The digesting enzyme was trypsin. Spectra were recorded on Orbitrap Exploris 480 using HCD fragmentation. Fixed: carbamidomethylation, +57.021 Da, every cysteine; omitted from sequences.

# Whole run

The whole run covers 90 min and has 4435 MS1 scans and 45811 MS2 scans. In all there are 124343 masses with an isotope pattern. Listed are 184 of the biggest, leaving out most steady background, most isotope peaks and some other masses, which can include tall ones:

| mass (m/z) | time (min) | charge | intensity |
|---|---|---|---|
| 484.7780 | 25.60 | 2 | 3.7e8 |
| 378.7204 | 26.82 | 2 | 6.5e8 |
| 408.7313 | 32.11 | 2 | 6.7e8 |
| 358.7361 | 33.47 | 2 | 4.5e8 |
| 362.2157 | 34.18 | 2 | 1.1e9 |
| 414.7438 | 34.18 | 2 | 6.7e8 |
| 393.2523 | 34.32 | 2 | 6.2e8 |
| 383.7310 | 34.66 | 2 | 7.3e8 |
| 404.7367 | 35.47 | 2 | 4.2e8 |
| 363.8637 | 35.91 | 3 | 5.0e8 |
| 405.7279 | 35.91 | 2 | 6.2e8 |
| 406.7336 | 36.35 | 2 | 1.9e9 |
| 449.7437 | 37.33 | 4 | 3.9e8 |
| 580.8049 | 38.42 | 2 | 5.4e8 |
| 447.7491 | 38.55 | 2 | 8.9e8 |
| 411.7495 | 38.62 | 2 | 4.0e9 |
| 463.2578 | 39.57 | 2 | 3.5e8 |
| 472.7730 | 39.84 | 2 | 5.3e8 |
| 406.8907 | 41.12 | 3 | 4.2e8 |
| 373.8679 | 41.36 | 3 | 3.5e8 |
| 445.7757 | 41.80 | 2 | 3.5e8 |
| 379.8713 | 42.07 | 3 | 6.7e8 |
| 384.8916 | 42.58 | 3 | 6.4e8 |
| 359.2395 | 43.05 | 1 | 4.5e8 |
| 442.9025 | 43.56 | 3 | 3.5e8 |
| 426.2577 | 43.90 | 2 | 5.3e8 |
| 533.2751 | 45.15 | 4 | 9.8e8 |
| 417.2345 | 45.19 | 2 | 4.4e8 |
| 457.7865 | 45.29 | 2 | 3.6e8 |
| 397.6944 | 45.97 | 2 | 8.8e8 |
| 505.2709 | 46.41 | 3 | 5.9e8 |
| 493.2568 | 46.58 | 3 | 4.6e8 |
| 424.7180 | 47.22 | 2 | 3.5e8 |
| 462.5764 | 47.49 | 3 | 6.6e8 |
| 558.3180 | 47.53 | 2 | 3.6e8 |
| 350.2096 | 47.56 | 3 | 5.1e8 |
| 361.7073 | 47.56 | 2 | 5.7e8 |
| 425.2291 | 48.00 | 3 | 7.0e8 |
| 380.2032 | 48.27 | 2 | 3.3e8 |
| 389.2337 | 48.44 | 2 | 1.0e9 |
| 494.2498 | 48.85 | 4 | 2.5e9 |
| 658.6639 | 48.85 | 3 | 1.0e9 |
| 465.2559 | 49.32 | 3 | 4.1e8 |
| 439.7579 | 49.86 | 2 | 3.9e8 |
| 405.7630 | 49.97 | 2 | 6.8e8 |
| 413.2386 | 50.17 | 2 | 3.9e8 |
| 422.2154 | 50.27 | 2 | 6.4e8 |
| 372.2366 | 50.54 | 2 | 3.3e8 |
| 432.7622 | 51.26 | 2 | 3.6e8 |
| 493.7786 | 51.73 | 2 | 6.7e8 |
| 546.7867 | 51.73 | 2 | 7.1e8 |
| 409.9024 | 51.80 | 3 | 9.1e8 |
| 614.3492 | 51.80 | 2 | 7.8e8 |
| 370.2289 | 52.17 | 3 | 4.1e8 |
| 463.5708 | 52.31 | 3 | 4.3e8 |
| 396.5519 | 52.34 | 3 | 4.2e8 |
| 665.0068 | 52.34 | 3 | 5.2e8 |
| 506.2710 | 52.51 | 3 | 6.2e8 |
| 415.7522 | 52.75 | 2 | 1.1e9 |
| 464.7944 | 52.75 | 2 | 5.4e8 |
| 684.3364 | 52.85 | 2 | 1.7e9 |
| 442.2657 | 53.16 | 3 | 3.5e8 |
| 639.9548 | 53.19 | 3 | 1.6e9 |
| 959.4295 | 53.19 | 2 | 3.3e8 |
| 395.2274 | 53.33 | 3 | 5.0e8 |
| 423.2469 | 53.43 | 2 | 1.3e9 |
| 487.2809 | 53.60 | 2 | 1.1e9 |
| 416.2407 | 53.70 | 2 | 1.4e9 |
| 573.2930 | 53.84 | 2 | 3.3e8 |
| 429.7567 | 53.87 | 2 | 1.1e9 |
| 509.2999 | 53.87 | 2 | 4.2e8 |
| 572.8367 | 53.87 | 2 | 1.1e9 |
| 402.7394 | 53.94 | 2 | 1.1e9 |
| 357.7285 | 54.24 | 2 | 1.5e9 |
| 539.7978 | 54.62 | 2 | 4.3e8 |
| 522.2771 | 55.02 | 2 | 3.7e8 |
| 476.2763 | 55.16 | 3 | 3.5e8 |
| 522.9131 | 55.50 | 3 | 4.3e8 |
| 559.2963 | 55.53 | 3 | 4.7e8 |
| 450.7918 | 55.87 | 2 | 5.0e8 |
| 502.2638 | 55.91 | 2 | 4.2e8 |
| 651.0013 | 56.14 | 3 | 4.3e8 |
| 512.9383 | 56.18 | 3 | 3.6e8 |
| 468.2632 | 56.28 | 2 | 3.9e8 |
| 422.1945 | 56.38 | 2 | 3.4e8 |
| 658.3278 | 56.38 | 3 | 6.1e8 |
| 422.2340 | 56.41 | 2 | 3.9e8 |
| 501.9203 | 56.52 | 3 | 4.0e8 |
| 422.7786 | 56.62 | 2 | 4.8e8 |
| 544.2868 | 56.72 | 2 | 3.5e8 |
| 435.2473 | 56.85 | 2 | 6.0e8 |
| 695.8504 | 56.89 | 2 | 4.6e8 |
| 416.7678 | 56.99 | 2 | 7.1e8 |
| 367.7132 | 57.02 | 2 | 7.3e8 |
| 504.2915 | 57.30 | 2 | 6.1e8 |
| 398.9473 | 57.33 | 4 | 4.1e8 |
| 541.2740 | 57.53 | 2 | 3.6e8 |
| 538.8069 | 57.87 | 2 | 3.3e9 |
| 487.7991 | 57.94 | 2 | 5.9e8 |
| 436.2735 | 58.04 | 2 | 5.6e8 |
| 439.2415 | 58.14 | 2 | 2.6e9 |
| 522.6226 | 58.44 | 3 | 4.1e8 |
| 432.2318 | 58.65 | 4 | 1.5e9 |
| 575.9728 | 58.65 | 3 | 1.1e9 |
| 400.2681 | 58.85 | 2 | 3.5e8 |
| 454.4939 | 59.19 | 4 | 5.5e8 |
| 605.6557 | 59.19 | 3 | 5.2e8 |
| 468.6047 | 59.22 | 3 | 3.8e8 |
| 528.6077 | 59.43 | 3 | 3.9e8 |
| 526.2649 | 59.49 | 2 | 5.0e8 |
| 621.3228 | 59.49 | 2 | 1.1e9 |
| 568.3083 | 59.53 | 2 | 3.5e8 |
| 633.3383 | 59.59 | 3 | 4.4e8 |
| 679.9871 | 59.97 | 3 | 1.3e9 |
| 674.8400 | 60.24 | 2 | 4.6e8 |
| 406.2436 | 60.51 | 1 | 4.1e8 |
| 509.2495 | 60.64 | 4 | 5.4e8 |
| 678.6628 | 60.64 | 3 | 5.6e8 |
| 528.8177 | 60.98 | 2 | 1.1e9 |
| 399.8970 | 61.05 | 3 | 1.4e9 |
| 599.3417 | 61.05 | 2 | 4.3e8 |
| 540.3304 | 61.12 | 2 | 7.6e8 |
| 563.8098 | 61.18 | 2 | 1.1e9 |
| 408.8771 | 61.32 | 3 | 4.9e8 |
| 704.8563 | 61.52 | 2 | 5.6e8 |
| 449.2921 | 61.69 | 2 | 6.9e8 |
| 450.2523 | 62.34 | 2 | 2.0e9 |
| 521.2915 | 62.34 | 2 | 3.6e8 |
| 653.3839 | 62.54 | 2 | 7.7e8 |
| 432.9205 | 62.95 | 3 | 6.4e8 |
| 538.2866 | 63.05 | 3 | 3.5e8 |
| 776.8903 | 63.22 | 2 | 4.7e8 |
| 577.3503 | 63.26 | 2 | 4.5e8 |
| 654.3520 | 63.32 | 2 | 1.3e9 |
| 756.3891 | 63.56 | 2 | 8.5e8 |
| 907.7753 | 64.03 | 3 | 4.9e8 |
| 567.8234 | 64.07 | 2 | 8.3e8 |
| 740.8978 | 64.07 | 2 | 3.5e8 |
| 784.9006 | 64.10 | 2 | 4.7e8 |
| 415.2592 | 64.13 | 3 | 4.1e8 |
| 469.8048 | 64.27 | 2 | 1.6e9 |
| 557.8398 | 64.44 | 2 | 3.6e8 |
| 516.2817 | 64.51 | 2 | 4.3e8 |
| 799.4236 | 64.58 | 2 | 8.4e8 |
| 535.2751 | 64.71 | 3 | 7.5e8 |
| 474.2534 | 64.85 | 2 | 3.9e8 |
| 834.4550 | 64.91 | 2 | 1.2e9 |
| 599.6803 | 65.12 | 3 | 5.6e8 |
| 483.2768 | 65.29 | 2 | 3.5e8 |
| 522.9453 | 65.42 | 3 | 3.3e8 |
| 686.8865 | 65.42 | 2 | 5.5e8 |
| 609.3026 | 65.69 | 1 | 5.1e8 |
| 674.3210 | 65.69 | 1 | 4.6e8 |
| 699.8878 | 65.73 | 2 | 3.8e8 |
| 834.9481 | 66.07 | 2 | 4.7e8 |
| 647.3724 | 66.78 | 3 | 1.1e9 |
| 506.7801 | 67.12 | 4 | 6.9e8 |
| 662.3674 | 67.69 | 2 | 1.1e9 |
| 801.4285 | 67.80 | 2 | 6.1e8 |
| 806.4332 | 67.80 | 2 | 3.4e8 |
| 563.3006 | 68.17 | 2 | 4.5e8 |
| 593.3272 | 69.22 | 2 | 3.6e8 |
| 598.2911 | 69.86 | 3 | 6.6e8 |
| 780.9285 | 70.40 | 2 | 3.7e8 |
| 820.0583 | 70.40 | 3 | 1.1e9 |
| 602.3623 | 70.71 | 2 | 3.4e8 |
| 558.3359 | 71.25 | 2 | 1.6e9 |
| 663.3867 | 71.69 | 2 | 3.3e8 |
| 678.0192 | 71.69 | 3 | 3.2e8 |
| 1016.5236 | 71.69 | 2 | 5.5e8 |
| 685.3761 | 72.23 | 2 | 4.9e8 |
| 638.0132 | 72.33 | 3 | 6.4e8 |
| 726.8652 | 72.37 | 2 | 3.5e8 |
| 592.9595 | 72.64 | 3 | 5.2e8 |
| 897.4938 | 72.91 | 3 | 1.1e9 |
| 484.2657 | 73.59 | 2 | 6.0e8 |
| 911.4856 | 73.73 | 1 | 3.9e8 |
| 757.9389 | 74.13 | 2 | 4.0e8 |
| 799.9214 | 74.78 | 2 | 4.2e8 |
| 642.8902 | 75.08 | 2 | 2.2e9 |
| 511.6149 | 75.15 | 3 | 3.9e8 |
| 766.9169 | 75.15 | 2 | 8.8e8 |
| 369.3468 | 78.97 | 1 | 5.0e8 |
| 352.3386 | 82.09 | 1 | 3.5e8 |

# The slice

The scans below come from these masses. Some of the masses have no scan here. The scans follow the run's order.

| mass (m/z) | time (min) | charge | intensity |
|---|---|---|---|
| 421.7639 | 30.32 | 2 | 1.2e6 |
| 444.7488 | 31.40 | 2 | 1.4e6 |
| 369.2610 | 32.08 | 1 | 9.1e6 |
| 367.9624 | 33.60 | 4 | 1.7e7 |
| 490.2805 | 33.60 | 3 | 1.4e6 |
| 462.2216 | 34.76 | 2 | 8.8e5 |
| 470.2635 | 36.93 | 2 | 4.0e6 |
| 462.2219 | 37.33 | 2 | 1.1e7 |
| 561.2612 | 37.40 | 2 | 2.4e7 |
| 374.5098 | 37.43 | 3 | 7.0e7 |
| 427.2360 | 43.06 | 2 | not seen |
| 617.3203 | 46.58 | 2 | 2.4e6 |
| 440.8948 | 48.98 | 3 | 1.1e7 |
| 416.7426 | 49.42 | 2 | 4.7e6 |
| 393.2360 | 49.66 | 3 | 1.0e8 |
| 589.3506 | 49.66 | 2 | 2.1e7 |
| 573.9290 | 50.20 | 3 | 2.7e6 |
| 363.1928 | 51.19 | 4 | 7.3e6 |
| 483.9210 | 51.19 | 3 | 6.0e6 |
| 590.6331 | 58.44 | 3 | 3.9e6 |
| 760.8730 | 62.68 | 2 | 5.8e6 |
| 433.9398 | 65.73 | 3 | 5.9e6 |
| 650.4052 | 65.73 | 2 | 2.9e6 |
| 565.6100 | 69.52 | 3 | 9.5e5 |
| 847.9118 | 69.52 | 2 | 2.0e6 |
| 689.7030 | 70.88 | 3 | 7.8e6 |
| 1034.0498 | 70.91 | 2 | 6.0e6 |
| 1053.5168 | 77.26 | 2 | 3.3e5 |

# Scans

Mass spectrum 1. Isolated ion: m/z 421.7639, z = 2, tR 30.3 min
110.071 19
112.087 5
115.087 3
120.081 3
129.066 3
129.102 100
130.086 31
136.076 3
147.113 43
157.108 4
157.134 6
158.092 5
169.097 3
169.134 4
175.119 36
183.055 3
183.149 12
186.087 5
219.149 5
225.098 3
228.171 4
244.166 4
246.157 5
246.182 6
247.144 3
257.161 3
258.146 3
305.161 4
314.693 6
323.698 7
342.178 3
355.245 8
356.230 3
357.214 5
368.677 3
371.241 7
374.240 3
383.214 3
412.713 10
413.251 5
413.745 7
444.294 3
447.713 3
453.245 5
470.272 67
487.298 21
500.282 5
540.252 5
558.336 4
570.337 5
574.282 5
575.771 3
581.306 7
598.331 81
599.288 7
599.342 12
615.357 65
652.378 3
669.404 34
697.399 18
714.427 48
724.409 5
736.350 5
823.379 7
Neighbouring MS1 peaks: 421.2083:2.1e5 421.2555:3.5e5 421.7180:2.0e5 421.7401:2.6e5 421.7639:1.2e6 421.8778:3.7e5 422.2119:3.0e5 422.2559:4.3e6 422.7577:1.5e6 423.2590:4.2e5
Interpreted peaks: 175.119 (y_1 +R), 444.294 (y_4 +AVV), 558.336 (y_5 +N), 615.357 (y_6 +G), 714.427 (y_7 +V), 228.171 (b_2 +KV), 470.272 (b_5 +GNA), 157.108 (y_1-H2O), 158.092 (y_1-NH3), 257.161 (y_2-NH3), 355.245 (y_3-H2O), 356.230 (y_3-NH3), 598.331 (y_6-NH3), 697.399 (y_7-NH3), 453.245 (b_5-NH3), 413.251 (prec-NH3(2+)), 186.087 (internal NA), 342.178 (internal VGNA), 112.087 (imm(R-NH3))
Proposed peptide: KVGNAVVR (confidence 0.99)

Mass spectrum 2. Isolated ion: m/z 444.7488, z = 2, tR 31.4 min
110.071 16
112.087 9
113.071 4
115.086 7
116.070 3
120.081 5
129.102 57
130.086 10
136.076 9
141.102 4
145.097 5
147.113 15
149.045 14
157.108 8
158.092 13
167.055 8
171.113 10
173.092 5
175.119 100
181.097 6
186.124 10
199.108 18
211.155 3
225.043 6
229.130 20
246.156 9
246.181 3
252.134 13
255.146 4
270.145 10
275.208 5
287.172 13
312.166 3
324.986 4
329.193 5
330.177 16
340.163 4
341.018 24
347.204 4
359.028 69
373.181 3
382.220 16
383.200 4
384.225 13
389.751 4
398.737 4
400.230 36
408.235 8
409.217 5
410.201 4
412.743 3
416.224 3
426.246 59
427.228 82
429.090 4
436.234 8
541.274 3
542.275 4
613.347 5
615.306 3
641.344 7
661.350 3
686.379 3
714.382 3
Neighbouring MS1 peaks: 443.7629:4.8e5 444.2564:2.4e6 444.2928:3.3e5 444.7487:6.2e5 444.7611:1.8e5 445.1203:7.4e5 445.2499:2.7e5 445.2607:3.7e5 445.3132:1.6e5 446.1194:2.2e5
Interpreted peaks: -
Proposed peptide: no peptide assigned

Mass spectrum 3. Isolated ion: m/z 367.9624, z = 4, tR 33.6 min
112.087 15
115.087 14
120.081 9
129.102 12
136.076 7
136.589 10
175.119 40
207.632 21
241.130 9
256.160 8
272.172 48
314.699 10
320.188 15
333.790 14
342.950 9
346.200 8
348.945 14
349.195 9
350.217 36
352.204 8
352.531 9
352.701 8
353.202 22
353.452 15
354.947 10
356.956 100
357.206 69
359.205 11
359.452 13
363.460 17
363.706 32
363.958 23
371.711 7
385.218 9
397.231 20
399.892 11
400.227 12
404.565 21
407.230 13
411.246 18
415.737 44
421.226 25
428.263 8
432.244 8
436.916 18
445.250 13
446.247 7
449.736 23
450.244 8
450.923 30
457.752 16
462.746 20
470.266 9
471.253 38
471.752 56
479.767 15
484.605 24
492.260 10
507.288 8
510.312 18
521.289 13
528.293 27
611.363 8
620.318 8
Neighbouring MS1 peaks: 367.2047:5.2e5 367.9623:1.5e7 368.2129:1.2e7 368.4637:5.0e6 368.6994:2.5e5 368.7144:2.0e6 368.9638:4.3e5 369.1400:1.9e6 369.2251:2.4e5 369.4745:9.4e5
Interpreted peaks: 175.119 (y_1 +R), 272.172 (y_2 +P), 136.589 (y_2(2+)), 314.699 (y_5(2+) +TVR), 350.217 (y_6(2+) +A), 415.737 (y_7(2+) +M), 479.767 (y_8(2+) +Q), 528.293 (y_9(2+) +P), 352.531 (y_9(3+)), 404.565 (y_10(3+) +R), 207.632 (b_3(2+) +TRR), 256.160 (b_4(2+) +P), 320.188 (b_5(2+) +Q), 421.226 (b_7(2+) +MA), 471.752 (b_8(2+) +T), 521.289 (b_9(2+) +V), 399.892 (b_10(3+) +R), 432.244 (b_11(3+) +P), 411.246 (y_3-NH3), 510.312 (y_4-NH3), 611.363 (y_5-NH3), 471.253 (y_8-NH3(2+)), 241.130 (b_2-NH3), 397.231 (b_3-NH3), 462.746 (b_8-H2O(2+)), 363.460 (prec-H2O(4+)), 363.706 (prec-NH3(4+)), 428.263 (internal ATVR), 112.087 (imm(R-NH3)), 363.958 (prec-NH3(4+) isotope), 400.227 (b_10(3+) isotope)
Proposed peptide: TRRPQMATVRPR (confidence 0.99)

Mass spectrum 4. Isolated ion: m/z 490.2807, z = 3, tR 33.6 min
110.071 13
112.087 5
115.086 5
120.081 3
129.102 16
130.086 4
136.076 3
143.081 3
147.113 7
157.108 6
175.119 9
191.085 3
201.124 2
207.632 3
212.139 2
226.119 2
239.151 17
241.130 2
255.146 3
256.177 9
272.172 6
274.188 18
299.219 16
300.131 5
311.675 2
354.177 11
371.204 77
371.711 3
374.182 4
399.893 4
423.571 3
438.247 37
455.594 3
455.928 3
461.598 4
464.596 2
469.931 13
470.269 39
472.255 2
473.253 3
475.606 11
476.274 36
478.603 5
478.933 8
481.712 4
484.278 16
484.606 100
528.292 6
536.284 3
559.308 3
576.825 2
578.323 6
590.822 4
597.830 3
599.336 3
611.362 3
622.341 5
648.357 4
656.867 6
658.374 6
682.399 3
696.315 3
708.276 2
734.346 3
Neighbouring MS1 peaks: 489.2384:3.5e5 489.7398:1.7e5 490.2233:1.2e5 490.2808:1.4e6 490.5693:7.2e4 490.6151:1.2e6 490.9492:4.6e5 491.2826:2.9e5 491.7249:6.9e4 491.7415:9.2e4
The same neutral mass as scan 3, at another charge and at about the same time. The peaks in common include that scan's b_3(2+), y_1, y_2 and y_9(2+).
Interpreted peaks: 175.119 (y_1 +R), 272.172 (y_2 +P), 528.292 (y_9(2+)), 207.632 (b_3(2+) +TRR), 599.336 (b_10(2+)), 157.108 (y_1-H2O), 255.146 (y_2-NH3), 611.362 (y_5-NH3), 682.399 (y_6-NH3), 597.830 (y_10-NH3(2+)), 241.130 (b_2-NH3), 622.341 (b_5-NH3), 311.675 (b_5-NH3(2+)), 590.822 (b_10-NH3(2+)), 484.278 (prec-H2O(3+)), 484.606 (prec-NH3(3+)), 112.087 (imm(R-NH3))
Proposed peptide: TRRPQMATVRPR (confidence 0.90)

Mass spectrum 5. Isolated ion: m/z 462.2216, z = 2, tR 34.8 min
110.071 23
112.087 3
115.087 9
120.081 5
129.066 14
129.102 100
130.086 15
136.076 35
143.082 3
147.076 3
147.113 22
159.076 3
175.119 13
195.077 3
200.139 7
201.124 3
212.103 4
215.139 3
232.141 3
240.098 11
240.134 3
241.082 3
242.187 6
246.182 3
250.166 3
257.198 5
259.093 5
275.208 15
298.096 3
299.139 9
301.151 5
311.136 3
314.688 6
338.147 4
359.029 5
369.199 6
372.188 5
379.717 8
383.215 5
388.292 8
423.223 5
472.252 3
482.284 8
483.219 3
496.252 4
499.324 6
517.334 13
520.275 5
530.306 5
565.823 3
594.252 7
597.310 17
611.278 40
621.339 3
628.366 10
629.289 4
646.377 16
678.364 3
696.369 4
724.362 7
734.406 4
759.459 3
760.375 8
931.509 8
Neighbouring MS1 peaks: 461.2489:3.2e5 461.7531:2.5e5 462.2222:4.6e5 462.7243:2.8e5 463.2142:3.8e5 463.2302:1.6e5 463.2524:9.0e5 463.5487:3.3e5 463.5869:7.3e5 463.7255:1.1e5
Interpreted peaks: 175.119 (y_1 +R), 232.141 (y_2 +G), 369.199 (y_3 +H), 482.284 (y_4 +I), 597.310 (y_5 +D), 760.375 (y_6 +Y), 299.139 (a_2), 110.071 (imm(H)), 112.087 (imm(R-NH3)), 136.076 (imm(Y))
Proposed peptide: YYDIHGR (confidence 0.99)

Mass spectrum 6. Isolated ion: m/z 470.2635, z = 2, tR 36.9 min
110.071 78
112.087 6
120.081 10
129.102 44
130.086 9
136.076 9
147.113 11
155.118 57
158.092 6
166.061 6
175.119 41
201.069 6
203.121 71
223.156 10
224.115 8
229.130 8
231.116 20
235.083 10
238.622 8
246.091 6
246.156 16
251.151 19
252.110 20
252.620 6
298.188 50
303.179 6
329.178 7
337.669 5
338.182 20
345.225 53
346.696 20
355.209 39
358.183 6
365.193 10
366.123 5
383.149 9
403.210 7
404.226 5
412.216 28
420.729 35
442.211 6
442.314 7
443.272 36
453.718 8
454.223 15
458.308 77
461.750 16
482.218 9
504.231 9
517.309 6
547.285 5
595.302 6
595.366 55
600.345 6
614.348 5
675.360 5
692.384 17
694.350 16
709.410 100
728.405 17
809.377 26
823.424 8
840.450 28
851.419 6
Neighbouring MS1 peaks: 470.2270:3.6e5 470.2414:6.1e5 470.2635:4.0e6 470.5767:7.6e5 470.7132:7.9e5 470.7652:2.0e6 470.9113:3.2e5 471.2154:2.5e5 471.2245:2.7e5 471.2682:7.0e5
Interpreted peaks: 175.119 (y_1 +R), 246.156 (y_2 +A), 345.225 (y_3 +V), 458.308 (y_4 +I), 595.366 (y_5 +H), 298.188 (y_5(2+)), 709.410 (y_6 +N), 355.209 (y_6(2+)), 840.450 (y_7 +M), 420.729 (y_7(2+)), 231.116 (b_2 +VM), 482.218 (b_4 +NH), 595.302 (b_5 +I), 158.092 (y_1-NH3), 229.130 (y_2-NH3), 692.384 (y_6-NH3), 346.696 (y_6-NH3(2+)), 823.424 (y_7-NH3), 412.216 (y_7-NH3(2+)), 203.121 (a_2), 454.223 (a_4), 461.750 (prec-NH3(2+)), 223.156 (internal HI-CO), 224.115 (internal NH-CO), 246.091 (internal MN), 251.151 (internal HI), 252.110 (internal NH), 365.193 (internal NHI), 383.149 (internal MNH), 110.071 (imm(H)), 112.087 (imm(R-NH3))
Proposed peptide: VMNHIVAR (confidence 0.99)

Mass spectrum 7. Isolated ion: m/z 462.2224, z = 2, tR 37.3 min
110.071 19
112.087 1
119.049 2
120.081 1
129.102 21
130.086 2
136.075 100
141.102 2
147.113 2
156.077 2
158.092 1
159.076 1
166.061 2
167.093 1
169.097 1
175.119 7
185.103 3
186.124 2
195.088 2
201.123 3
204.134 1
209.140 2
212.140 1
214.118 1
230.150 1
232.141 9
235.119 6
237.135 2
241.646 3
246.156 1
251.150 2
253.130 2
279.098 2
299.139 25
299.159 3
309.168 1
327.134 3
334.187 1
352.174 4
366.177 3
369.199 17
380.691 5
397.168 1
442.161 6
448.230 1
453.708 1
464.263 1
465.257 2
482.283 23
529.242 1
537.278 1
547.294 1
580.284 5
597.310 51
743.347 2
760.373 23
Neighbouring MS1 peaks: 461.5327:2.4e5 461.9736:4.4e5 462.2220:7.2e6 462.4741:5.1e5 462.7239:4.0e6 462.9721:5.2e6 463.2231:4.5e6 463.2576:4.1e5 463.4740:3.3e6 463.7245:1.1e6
The same precursor as scan 5, but 3 min later. Recurring here: that scan's y_1, y_2, y_3, y_4, y_5 and y_6.
Interpreted peaks: 175.119 (y_1 +R), 232.141 (y_2 +G), 369.199 (y_3 +H), 482.283 (y_4 +I), 241.646 (y_4(2+)), 597.310 (y_5 +D), 299.159 (y_5(2+)), 760.373 (y_6 +Y), 380.691 (y_6(2+)), 327.134 (b_2 +YY), 442.161 (b_3 +D), 158.092 (y_1-NH3), 352.174 (y_3-NH3), 465.257 (y_4-NH3), 580.284 (y_5-NH3), 743.347 (y_6-NH3), 299.139 (a_2), 453.708 (prec-NH3(2+)), 167.093 (internal HG-CO), 195.088 (internal HG), 251.150 (internal IH), 279.098 (internal YD), 366.177 (internal DIH), 529.242 (internal YDIH), 110.071 (imm(H)), 112.087 (imm(R-NH3)), 136.075 (imm(Y))
Proposed peptide: YYDIHGR (confidence 0.99)

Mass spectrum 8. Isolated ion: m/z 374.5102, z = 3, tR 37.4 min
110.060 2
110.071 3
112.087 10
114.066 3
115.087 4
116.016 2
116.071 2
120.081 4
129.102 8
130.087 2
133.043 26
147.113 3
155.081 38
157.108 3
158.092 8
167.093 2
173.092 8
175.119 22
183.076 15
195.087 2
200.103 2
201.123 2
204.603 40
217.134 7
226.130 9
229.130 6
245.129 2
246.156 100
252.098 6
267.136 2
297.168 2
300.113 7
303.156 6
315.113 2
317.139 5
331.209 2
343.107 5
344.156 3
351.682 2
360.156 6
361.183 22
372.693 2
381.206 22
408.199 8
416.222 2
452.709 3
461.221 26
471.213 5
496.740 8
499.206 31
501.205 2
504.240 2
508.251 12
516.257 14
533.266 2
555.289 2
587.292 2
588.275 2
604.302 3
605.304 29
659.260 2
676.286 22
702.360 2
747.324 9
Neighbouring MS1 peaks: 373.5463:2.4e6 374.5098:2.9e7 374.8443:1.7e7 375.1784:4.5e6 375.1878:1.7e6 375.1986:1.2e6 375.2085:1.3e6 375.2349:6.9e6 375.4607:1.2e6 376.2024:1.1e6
Interpreted peaks: 175.119 (y_1 +R), 246.156 (y_2 +A), 361.183 (y_3 +D), 508.251 (y_4 +F), 605.304 (y_5 +P), 303.156 (y_5(2+)), 381.206 (y_6(2+) +R), 461.221 (y_7(2+) +C), 496.740 (y_8(2+) +A), 157.108 (y_1-H2O), 158.092 (y_1-NH3), 229.130 (y_2-NH3), 344.156 (y_3-NH3), 587.292 (y_5-H2O), 588.275 (y_5-NH3), 372.693 (y_6-NH3(2+)), 452.709 (y_7-NH3(2+)), 183.076 (b_2-H2O), 343.107 (b_3-H2O), 499.206 (b_4-H2O), 173.092 (a_2), 217.134 (internal PF-CO), 245.129 (internal PF), 317.139 (internal CR), 360.156 (internal PFD), 516.257 (internal RPFD), 112.087 (imm(R-NH3)), 120.081 (imm(F)), 133.043 (imm(C(cam)))
Proposed peptide: EACRPFDAR (confidence 0.99)

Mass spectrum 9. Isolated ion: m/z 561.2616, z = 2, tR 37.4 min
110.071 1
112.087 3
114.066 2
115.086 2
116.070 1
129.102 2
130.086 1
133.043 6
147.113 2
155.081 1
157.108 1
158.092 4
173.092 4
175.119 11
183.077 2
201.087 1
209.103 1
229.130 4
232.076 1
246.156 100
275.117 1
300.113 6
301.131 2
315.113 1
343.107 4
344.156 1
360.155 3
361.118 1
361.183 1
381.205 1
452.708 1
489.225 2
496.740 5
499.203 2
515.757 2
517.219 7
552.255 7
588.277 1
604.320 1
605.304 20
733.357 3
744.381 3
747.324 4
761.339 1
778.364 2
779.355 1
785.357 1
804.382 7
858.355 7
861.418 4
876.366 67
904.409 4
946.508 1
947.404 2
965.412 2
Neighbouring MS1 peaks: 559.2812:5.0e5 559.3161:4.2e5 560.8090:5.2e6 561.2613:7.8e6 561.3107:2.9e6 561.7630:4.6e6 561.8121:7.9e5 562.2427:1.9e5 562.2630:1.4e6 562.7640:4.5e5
The same neutral mass as scan 8, at another charge and at about the same time. Recurring here: scan 8's y_1, y_2, y_3, y_5, y_6(2+) and y_8(2+).
Interpreted peaks: 175.119 (y_1 +R), 246.156 (y_2 +A), 361.183 (y_3 +D), 605.304 (y_5 +PF), 381.205 (y_6(2+) +R), 496.740 (y_8(2+) +AC), 201.087 (b_2 +EA), 361.118 (b_3 +C), 517.219 (b_4 +R), 761.339 (b_6 +PF), 876.366 (b_7 +D), 947.404 (b_8 +A), 157.108 (y_1-H2O), 158.092 (y_1-NH3), 229.130 (y_2-NH3), 344.156 (y_3-NH3), 588.277 (y_5-NH3), 744.381 (y_6-NH3), 904.409 (y_7-NH3), 452.708 (y_7-NH3(2+)), 183.077 (b_2-H2O), 343.107 (b_3-H2O), 499.203 (b_4-H2O), 858.355 (b_7-H2O), 173.092 (a_2), 489.225 (a_4), 552.255 (prec-H2O(2+)), 232.076 (internal AC), 360.155 (internal PFD), 112.087 (imm(R-NH3)), 133.043 (imm(C(cam)))
Proposed peptide: EACRPFDAR (confidence 0.99)

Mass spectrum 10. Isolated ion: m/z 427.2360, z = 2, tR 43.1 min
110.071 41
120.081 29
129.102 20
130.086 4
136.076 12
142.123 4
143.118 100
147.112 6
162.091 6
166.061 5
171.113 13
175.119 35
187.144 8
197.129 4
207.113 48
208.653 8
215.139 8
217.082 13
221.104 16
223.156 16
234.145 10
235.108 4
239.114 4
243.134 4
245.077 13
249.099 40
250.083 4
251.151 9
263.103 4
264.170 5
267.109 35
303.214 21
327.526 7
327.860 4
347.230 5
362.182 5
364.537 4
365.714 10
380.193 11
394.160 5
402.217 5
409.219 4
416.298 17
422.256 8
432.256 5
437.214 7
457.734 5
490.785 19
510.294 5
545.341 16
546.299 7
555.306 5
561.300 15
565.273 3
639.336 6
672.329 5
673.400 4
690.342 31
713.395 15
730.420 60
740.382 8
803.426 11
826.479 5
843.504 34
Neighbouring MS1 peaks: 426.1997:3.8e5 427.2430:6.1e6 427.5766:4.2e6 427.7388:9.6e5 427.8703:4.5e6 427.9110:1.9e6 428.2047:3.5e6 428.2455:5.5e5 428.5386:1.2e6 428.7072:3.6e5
Interpreted peaks: 147.112 (y_1 +K), 234.145 (y_2 +S), 347.230 (y_3 +I), 510.294 (y_4 +Y), 639.336 (y_5 +E), 740.382 (y_6 +T), 215.139 (b_2 +LT), 129.102 (y_1-H2O), 130.086 (y_1-NH3), 362.182 (y_6-NH3(2+)), 197.129 (b_2-H2O), 187.144 (a_2), 136.076 (imm(Y))
Proposed peptide: LTEYISK (confidence 0.90)
Probably mixed in: GIEHIGQELKR/3 at m/z 427.24, with 171.113 (b_2), 175.119 (y_1), 303.214 (y_2), 416.298 (y_3), 437.214 (b_4), 545.341 (y_4), 673.400 (y_5), 730.420 (y_6), 843.504 (y_7)

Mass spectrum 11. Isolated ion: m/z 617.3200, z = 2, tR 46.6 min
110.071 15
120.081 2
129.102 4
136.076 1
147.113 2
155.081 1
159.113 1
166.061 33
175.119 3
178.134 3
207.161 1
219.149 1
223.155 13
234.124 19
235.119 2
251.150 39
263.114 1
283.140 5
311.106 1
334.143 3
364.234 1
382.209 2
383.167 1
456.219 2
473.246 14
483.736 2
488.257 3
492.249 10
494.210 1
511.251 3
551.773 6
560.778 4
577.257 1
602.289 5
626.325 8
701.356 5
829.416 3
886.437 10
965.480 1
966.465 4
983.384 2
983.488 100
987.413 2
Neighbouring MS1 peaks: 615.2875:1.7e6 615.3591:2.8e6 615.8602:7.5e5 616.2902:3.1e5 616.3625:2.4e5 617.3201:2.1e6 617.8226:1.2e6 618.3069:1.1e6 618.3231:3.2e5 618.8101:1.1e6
Interpreted peaks: 175.119 (y_1 +R), 473.246 (y_4 +PSN), 602.289 (y_5 +E), 701.356 (y_6 +V), 829.416 (y_7 +Q), 886.437 (y_8 +G), 983.488 (y_9 +P), 492.249 (y_9(2+)), 560.778 (y_10(2+) +H), 251.150 (b_2 +IH), 456.219 (y_4-NH3), 965.480 (y_9-H2O), 966.465 (y_9-NH3), 483.736 (y_9-NH3(2+)), 551.773 (y_10-H2O(2+)), 223.155 (a_2), 155.081 (internal PG), 235.119 (internal HP), 283.140 (internal PGQ), 382.209 (internal PGQV), 511.251 (internal PGQVE), 110.071 (imm(H))
Proposed peptide: IHPGQVEPSNR (confidence 0.99)

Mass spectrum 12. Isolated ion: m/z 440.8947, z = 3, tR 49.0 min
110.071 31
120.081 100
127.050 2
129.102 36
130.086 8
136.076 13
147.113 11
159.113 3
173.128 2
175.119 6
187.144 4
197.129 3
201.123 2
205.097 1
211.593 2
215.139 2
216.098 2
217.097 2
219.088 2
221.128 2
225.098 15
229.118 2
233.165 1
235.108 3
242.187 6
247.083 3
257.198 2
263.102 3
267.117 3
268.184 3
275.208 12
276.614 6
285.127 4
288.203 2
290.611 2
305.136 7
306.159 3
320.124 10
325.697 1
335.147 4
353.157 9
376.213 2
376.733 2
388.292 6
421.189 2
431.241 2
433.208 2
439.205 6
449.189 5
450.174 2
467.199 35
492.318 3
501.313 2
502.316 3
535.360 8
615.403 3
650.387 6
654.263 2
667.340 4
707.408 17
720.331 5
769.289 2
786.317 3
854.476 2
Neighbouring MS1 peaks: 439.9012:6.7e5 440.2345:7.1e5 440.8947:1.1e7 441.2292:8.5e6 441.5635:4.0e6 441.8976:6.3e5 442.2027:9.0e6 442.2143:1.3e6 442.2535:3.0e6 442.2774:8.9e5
Interpreted peaks: 147.113 (y_1 +K), 275.208 (y_2 +K), 388.292 (y_3 +L), 535.360 (y_4 +F), 268.184 (y_4(2+)), 650.387 (y_5 +D), 325.697 (y_5(2+)), 707.408 (y_6 +G), 854.476 (y_7 +F), 225.098 (b_2 +HS), 353.157 (b_3 +Q), 467.199 (b_4 +N), 786.317 (b_7 +FGD), 129.102 (y_1-H2O), 130.086 (y_1-NH3), 257.198 (y_2-H2O), 335.147 (b_3-H2O), 449.189 (b_4-H2O), 450.174 (b_4-NH3), 654.263 (b_6-NH3), 769.289 (b_7-NH3), 439.205 (a_4), 205.097 (internal FG), 216.098 (internal SQ), 235.108 (internal DF-CO), 242.187 (internal LK), 263.102 (internal DF), 320.124 (internal FGD), 433.208 (internal GDFL), 110.071 (imm(H)), 120.081 (imm(F))
Proposed peptide: HSQNFGDFLKK (confidence 0.99)

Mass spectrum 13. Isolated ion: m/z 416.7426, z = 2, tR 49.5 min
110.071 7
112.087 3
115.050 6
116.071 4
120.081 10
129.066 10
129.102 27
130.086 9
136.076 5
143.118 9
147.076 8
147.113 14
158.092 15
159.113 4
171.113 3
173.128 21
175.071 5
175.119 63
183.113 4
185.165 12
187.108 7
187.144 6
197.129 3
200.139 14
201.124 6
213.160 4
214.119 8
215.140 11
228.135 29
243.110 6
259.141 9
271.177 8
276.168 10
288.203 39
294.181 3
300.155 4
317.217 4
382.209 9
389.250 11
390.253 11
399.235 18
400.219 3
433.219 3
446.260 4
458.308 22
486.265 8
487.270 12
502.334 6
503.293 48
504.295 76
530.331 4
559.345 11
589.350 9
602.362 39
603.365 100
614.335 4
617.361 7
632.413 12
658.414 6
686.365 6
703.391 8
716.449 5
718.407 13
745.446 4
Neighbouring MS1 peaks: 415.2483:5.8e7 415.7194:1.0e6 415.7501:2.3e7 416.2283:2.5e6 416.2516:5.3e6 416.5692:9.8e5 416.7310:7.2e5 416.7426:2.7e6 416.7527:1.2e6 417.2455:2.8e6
Interpreted peaks: 147.113 (y_1 +K), 317.217 (y_3 +GI), 446.260 (y_4 +E), 559.345 (y_5 +L), 658.414 (y_6 +V), 745.446 (y_7 +S), 175.071 (b_2 +SS), 686.365 (b_7), 129.102 (y_1-H2O), 130.086 (y_1-NH3), 147.076 (a_2)
Proposed peptide: SSVLEGIK (confidence 0.90)

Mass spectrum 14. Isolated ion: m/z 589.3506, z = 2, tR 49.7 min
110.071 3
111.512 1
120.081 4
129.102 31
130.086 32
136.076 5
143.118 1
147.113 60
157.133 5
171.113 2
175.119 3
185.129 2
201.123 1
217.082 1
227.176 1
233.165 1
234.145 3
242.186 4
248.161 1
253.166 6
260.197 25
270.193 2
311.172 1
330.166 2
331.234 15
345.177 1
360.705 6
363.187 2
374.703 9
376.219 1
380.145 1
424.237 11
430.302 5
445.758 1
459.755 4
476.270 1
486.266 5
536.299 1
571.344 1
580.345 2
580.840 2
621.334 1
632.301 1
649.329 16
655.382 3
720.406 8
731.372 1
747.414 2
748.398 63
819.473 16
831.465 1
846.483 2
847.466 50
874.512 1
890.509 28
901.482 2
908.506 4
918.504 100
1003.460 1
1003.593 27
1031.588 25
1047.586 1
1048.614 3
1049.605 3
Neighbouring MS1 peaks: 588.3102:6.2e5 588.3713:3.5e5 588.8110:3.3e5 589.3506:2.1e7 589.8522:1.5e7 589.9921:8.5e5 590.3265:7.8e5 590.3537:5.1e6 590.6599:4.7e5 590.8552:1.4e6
Interpreted peaks: 147.113 (y_1 +K), 260.197 (y_2 +I), 331.234 (y_3 +A), 430.302 (y_4 +V), 908.506 (y_8), 270.193 (b_2 +LR), 486.266 (b_4 +SE), 649.329 (b_5 +Y), 748.398 (b_6 +V), 374.703 (b_6(2+)), 847.466 (b_7 +V), 424.237 (b_7(2+)), 918.504 (b_8 +A), 459.755 (b_8(2+)), 1031.588 (b_9 +I), 129.102 (y_1-H2O), 130.086 (y_1-NH3), 242.186 (y_2-H2O), 1047.586 (y_9-NH3), 253.166 (b_2-NH3), 632.301 (b_5-NH3), 731.372 (b_6-NH3), 901.482 (b_8-NH3), 621.334 (a_5), 720.406 (a_6), 819.473 (a_7), 890.509 (a_8), 1003.593 (a_9), 580.345 (prec-H2O(2+)), 580.840 (prec-NH3(2+)), 143.118 (internal VA-CO), 157.133 (internal AI-CO), 171.113 (internal VA), 185.129 (internal AI), 217.082 (internal SE), 380.145 (internal SEY), 136.076 (imm(Y))
Proposed peptide: LRSEYVVAIK (confidence 0.99)

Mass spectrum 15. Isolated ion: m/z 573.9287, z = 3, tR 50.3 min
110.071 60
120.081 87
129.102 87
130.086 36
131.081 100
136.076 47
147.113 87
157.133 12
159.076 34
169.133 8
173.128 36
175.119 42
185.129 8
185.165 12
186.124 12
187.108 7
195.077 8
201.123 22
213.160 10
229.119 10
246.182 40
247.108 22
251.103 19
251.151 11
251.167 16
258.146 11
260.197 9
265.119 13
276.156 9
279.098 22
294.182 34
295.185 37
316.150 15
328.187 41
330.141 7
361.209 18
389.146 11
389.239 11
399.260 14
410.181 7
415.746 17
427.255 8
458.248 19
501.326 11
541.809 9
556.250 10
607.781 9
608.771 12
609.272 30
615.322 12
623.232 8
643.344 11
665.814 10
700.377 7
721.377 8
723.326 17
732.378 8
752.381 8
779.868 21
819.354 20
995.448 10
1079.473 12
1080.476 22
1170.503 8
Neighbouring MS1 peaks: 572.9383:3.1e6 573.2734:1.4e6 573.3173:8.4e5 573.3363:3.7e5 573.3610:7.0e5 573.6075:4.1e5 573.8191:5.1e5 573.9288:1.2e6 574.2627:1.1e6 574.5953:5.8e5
Interpreted peaks: 147.113 (y_1 +K), 260.197 (y_2 +L), 389.239 (y_3 +E), 732.378 (y_6 +VED), 607.781 (y_10(2+)), 129.102 (y_1-H2O), 130.086 (y_1-NH3), 389.146 (b_3-H2O), 265.119 (a_2), 316.150 (internal VTD), 110.071 (imm(H)), 136.076 (imm(Y))
Proposed peptide: EYNVTDEHVEDELK (confidence 0.90)

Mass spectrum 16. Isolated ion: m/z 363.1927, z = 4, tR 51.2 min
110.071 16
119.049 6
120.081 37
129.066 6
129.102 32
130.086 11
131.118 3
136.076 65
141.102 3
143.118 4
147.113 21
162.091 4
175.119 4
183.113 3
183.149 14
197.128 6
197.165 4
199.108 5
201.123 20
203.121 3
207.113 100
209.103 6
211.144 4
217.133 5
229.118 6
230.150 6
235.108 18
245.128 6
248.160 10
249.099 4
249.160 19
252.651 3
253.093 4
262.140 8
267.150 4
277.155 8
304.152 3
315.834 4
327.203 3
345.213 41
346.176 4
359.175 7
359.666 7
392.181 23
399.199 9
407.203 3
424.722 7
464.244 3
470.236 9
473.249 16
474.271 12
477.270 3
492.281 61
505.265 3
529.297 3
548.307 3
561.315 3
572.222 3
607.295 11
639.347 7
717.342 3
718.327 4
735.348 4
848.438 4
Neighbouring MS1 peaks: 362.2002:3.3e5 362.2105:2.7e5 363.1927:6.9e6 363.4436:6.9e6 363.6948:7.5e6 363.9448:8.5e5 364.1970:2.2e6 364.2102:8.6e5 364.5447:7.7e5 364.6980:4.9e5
Interpreted peaks: 147.113 (y_1 +K), 262.140 (y_2 +D), 399.199 (y_3 +H), 470.236 (y_4 +A), 607.295 (y_5 +H), 304.152 (y_5(2+)), 735.348 (y_6 +Q), 848.438 (y_7 +L), 424.722 (y_7(2+)), 473.249 (y_8(2+) +P), 315.834 (y_8(3+)), 277.155 (b_2 +YL), 392.181 (b_3 +D), 505.265 (b_4 +L), 129.102 (y_1-H2O), 130.086 (y_1-NH3), 717.342 (y_6-H2O), 718.327 (y_6-NH3), 359.175 (y_6-H2O(2+)), 359.666 (y_6-NH3(2+)), 464.244 (y_8-H2O(2+)), 249.160 (a_2), 477.270 (a_4), 110.071 (imm(H)), 136.076 (imm(Y))
Proposed peptide: YLDLPLQHAHDK (confidence 0.99)

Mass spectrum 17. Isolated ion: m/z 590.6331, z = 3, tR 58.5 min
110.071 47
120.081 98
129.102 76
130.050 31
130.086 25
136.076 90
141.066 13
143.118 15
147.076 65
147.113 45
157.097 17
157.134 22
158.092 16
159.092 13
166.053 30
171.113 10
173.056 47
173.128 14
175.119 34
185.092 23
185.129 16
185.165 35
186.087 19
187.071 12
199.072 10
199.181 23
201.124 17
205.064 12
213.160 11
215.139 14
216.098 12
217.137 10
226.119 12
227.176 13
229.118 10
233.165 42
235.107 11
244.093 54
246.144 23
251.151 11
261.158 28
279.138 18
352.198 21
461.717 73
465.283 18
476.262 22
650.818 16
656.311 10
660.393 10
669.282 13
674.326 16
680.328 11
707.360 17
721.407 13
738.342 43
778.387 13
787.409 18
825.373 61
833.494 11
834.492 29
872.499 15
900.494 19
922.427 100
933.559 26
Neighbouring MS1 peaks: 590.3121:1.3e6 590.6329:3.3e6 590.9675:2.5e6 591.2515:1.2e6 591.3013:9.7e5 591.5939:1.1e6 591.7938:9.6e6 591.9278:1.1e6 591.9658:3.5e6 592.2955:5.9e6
Interpreted peaks: 147.113 (y_1 +K), 261.158 (y_2 +N), 650.818 (y_12(2+)), 707.360 (y_13(2+) +L), 173.056 (b_2 +DG), 244.093 (b_3 +A), 129.102 (y_1-H2O), 130.086 (y_1-NH3), 216.098 (a_3), 110.071 (imm(H)), 120.081 (imm(F))
Proposed peptide: DGAILANAGHFDVEVNK (confidence 0.90)

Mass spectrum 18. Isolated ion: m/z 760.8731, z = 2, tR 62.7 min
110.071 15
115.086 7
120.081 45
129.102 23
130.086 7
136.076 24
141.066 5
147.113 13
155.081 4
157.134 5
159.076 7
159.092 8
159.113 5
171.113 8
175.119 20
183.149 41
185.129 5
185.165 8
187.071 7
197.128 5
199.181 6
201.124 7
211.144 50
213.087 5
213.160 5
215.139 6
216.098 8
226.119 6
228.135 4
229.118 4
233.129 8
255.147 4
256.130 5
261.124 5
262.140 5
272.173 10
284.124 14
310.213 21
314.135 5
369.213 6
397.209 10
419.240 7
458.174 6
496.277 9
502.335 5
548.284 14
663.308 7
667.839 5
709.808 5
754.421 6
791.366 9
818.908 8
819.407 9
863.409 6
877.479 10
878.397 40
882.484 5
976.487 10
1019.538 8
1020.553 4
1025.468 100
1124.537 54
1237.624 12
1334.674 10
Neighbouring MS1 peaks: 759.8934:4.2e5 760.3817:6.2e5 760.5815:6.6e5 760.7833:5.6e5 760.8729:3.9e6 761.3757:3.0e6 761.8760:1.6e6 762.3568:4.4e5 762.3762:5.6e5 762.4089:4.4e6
Interpreted peaks: 175.119 (y_1 +R), 272.173 (y_2 +P), 419.240 (y_3 +F), 548.284 (y_4 +E), 663.308 (y_5 +D), 791.366 (y_6 +Q), 878.397 (y_7 +S), 1025.468 (y_8 +F), 1124.537 (y_9 +V), 1237.624 (y_10 +L), 1334.674 (y_11 +P), 667.839 (y_11(2+)), 187.071 (b_2 +GE), 284.124 (b_3 +P), 397.209 (b_4 +L), 496.277 (b_5 +V), 255.147 (y_2-NH3), 159.076 (a_2), 256.130 (a_3), 369.213 (a_4), 183.149 (internal PL-CO), 185.165 (internal LV-CO), 211.144 (internal PL), 213.160 (internal LV), 216.098 (internal SQ), 310.213 (internal PLV), 120.081 (imm(F))
Proposed peptide: GEPLVFSQDEFPR (confidence 0.99)

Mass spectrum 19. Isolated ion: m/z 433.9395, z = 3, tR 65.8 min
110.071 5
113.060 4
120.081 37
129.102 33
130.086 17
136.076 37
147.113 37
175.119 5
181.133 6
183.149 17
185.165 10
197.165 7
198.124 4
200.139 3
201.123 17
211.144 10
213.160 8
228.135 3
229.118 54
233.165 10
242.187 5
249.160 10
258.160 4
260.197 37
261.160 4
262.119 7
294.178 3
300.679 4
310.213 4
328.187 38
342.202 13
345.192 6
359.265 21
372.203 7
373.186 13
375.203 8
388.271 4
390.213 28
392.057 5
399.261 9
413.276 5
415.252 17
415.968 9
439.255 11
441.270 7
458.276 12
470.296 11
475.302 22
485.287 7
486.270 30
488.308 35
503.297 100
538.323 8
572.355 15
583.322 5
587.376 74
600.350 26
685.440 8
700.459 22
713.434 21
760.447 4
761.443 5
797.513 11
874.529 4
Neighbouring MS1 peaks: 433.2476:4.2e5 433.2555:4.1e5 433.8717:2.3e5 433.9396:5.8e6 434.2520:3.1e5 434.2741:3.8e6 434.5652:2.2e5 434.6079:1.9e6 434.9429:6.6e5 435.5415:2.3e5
Interpreted peaks: 147.113 (y_1 +K), 260.197 (y_2 +I), 359.265 (y_3 +V), 488.308 (y_4 +E), 587.376 (y_5 +V), 700.459 (y_6 +I), 797.513 (y_7 +P), 399.261 (y_7(2+)), 390.213 (b_3 +KFN), 503.297 (b_4 +L), 600.350 (b_5 +P), 300.679 (b_5(2+)), 713.434 (b_6 +I), 129.102 (y_1-H2O), 130.086 (y_1-NH3), 242.187 (y_2-H2O), 470.296 (y_4-H2O), 258.160 (b_2-H2O), 372.203 (b_3-H2O), 373.186 (b_3-NH3), 485.287 (b_4-H2O), 486.270 (b_4-NH3), 583.322 (b_5-NH3), 475.302 (a_4), 572.355 (a_5), 685.440 (a_6), 183.149 (internal LP-CO), 185.165 (internal IV-CO), 200.139 (internal NL-CO), 201.123 (internal VE-CO), 211.144 (internal LP), 213.160 (internal IV), 228.135 (internal NL), 229.118 (internal VE), 262.119 (internal FN), 310.213 (internal PIV), 328.187 (internal VEV), 342.202 (internal IVE), 375.203 (internal FNL), 439.255 (internal PIVE), 441.270 (internal IVEV), 538.323 (internal PIVEV), 120.081 (imm(F))
Proposed peptide: KFNLPIVEVIK (confidence 0.99)

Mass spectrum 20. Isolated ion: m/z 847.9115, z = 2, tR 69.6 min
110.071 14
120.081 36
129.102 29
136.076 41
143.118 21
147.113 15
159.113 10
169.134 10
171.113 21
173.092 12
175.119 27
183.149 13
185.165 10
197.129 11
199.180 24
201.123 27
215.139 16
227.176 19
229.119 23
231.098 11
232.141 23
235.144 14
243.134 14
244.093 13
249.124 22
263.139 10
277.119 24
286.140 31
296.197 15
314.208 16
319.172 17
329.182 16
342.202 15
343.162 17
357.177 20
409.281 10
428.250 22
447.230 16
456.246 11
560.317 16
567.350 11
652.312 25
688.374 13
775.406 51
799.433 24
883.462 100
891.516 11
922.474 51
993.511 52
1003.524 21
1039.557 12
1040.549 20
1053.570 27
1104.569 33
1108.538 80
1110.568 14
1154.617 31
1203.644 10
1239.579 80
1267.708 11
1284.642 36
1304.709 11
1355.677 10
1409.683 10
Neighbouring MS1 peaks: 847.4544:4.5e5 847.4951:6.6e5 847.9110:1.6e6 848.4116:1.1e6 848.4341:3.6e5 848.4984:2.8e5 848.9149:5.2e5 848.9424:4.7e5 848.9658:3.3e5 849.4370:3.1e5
Interpreted peaks: 175.119 (y_1 +R), 232.141 (y_2 +G), 319.172 (y_3 +S), 447.230 (y_4 +Q), 560.317 (y_5 +L), 688.374 (y_6 +Q), 775.406 (y_7 +S), 922.474 (y_8 +F), 993.511 (y_9 +A), 1108.538 (y_10 +D), 1239.579 (y_11 +M), 1409.683 (y_13 +GL), 171.113 (b_2 +VA), 286.140 (b_3 +D), 343.162 (b_4 +G), 456.246 (b_5 +L), 143.118 (a_2), 428.250 (a_5), 244.093 (internal ADG), 329.182 (internal SQL), 357.177 (internal ADGL), 120.081 (imm(F))
Proposed peptide: VADGLMDAFSQLQSGR (confidence 0.99)

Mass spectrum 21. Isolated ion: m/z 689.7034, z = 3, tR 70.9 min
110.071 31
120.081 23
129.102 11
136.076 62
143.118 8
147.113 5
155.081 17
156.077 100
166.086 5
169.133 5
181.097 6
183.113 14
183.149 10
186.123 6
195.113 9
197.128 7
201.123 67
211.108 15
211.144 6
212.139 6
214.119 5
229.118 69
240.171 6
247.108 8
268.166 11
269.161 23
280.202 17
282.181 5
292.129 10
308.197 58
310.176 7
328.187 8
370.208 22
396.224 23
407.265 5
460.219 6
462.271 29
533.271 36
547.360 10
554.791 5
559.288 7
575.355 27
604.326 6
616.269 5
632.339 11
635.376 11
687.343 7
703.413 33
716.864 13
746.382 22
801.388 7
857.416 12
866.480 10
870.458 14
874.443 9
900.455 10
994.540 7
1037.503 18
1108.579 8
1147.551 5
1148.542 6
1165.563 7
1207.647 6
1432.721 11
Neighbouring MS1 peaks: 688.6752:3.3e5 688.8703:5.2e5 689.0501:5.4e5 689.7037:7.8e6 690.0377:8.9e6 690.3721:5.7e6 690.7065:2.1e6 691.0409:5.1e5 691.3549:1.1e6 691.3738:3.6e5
Interpreted peaks: 156.077 (y_1 +H), 269.161 (y_2 +L), 370.208 (y_3 +T), 533.271 (y_4 +Y), 632.339 (y_5 +V), 746.382 (y_6 +N), 874.443 (y_7 +Q), 1037.503 (y_8 +Y), 1165.563 (y_9 +Q), 1432.721 (y_12 +PGI), 716.864 (y_12(2+)), 870.458 (y_15(2+) +PPI), 229.118 (b_2 +EV), 328.187 (b_3 +V), 635.376 (b_6 +PPI), 857.416 (y_7-NH3), 1147.551 (y_9-H2O), 1148.542 (y_9-NH3), 211.108 (b_2-H2O), 310.176 (b_3-H2O), 201.123 (a_2), 155.081 (internal PG), 169.133 (internal VP-CO), 183.149 (internal PI-CO), 186.123 (internal NV-CO), 195.113 (internal PP), 197.128 (internal VP), 211.144 (internal PI), 214.119 (internal NV), 268.166 (internal IPG), 292.129 (internal QY), 308.197 (internal PPI), 396.224 (internal PGIQ), 407.265 (internal VPPI), 462.271 (internal PPIPG), 559.288 (internal PGIQY), 575.355 (internal PPIPGI), 687.343 (internal PGIQYQ), 110.071 (imm(H)), 136.076 (imm(Y))
Proposed peptide: EVVPPIPGIQYQNVYTLH (confidence 0.99)

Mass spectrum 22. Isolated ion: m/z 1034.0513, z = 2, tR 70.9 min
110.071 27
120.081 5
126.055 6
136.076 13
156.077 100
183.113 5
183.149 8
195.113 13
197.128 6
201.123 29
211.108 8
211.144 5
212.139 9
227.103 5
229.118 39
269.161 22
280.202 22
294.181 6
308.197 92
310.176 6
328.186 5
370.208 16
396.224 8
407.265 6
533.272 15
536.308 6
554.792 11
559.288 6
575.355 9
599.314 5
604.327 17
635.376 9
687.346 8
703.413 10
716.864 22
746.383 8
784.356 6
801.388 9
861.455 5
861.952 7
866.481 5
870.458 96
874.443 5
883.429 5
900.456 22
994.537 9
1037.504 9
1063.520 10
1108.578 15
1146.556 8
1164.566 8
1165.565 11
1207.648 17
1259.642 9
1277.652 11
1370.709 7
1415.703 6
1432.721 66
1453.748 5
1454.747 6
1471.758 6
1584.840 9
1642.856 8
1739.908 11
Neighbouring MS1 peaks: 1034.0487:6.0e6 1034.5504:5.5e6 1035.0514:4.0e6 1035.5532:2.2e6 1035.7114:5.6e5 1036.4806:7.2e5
Same neutral mass as scan 21, in a different charge state and at about the same time. Shared peaks include scan 21's y_4, y_6, y_7, y_8, y_9, y_12, y_12(2+) and y_15(2+).
Interpreted peaks: 156.077 (y_1 +H), 269.161 (y_2 +L), 370.208 (y_3 +T), 533.272 (y_4 +Y), 746.383 (y_6 +NV), 874.443 (y_7 +Q), 1037.504 (y_8 +Y), 1165.565 (y_9 +Q), 1432.721 (y_12 +PGI), 716.864 (y_12(2+)), 1642.856 (y_14 +PI), 1739.908 (y_15 +P), 870.458 (y_15(2+)), 229.118 (b_2 +EV), 328.186 (b_3 +V), 635.376 (b_6 +PPI), 1415.703 (y_12-NH3), 861.455 (y_15-H2O(2+)), 861.952 (y_15-NH3(2+)), 211.108 (b_2-H2O), 310.176 (b_3-H2O), 201.123 (a_2), 183.149 (internal PI-CO), 195.113 (internal PP), 197.128 (internal VP), 211.144 (internal PI), 294.181 (internal VPP), 308.197 (internal PPI), 396.224 (internal PGIQ), 407.265 (internal VPPI), 559.288 (internal PGIQY), 575.355 (internal PPIPGI), 687.346 (internal PGIQYQ), 110.071 (imm(H)), 136.076 (imm(Y))
Proposed peptide: EVVPPIPGIQYQNVYTLH (confidence 0.99)

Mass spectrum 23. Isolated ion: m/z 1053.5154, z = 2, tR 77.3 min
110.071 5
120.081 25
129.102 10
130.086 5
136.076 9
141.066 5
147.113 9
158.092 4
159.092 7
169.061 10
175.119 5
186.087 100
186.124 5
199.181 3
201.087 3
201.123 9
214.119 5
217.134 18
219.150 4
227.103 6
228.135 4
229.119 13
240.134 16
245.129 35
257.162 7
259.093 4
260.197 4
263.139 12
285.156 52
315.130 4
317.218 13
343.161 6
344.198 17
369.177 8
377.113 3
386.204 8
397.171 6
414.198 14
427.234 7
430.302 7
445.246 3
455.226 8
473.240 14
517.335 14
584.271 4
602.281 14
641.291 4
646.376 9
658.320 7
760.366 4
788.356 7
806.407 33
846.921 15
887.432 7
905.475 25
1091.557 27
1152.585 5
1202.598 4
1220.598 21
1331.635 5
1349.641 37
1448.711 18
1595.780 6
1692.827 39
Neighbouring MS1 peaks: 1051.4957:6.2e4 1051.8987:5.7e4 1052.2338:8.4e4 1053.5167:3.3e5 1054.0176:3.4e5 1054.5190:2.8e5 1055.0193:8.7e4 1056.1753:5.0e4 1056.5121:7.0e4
Interpreted peaks: 147.113 (y_1 +K), 260.197 (y_2 +L), 317.218 (y_3 +G), 430.302 (y_4 +L), 517.335 (y_5 +S), 646.376 (y_6 +E), 806.407 (y_7 +C), 905.475 (y_8 +V), 1091.557 (y_9 +W), 1220.598 (y_10 +E), 1349.641 (y_11 +E), 1448.711 (y_12 +V), 1595.780 (y_13 +F), 1692.827 (y_14 +P), 846.921 (y_14(2+)), 186.087 (b_2 +AN), 285.156 (b_3 +V), 414.198 (b_4 +E), 658.320 (b_6 +PF), 129.102 (y_1-H2O), 130.086 (y_1-NH3), 1202.598 (y_10-H2O), 1331.635 (y_11-H2O), 169.061 (b_2-NH3), 397.171 (b_4-NH3), 641.291 (b_6-NH3), 158.092 (a_2), 257.162 (a_3), 386.204 (a_4), 186.124 (internal NV-CO), 201.123 (internal SL), 214.119 (internal NV), 217.134 (internal PF-CO), 227.103 (internal EP), 229.119 (internal VE), 245.129 (internal PF), 259.093 (internal EE), 343.161 (internal NVE), 344.198 (internal PFV), 377.113 (internal CES), 473.240 (internal VEPF), 602.281 (internal PFVEE), 788.356 (internal PFVEEW), 120.081 (imm(F)), 159.092 (imm(W))
Proposed peptide: ANVEPFVEEWVCESLGLK (confidence 0.99)

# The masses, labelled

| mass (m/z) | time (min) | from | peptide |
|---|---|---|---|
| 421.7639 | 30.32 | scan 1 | KVGNAVVR |
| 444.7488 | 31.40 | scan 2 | unlabelled |
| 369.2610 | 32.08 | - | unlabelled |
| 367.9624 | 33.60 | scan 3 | TRRPQMATVRPR |
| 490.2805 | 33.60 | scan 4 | TRRPQMATVRPR |
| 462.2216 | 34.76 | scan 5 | YYDIHGR |
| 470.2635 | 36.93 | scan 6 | VMNHIVAR |
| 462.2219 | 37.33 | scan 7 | YYDIHGR |
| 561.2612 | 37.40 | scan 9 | EACRPFDAR |
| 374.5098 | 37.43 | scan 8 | EACRPFDAR |
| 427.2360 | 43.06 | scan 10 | LTEYISK |
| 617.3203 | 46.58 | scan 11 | IHPGQVEPSNR |
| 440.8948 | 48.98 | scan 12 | HSQNFGDFLKK |
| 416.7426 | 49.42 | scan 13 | SSVLEGIK |
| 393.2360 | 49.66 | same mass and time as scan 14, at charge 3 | LRSEYVVAIK |
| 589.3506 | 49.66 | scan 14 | LRSEYVVAIK |
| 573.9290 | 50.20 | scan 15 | EYNVTDEHVEDELK |
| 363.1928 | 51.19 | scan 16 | YLDLPLQHAHDK |
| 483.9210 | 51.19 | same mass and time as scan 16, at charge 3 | YLDLPLQHAHDK |
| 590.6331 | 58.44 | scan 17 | DGAILANAGHFDVEVNK |
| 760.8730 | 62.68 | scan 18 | GEPLVFSQDEFPR |
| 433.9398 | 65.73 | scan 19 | KFNLPIVEVIK |
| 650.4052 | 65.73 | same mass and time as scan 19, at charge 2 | KFNLPIVEVIK |
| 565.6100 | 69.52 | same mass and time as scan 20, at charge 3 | VADGLMDAFSQLQSGR |
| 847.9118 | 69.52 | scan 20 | VADGLMDAFSQLQSGR |
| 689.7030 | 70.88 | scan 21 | EVVPPIPGIQYQNVYTLH |
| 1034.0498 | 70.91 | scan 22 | EVVPPIPGIQYQNVYTLH |
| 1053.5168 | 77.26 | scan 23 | ANVEPFVEEWVCESLGLK |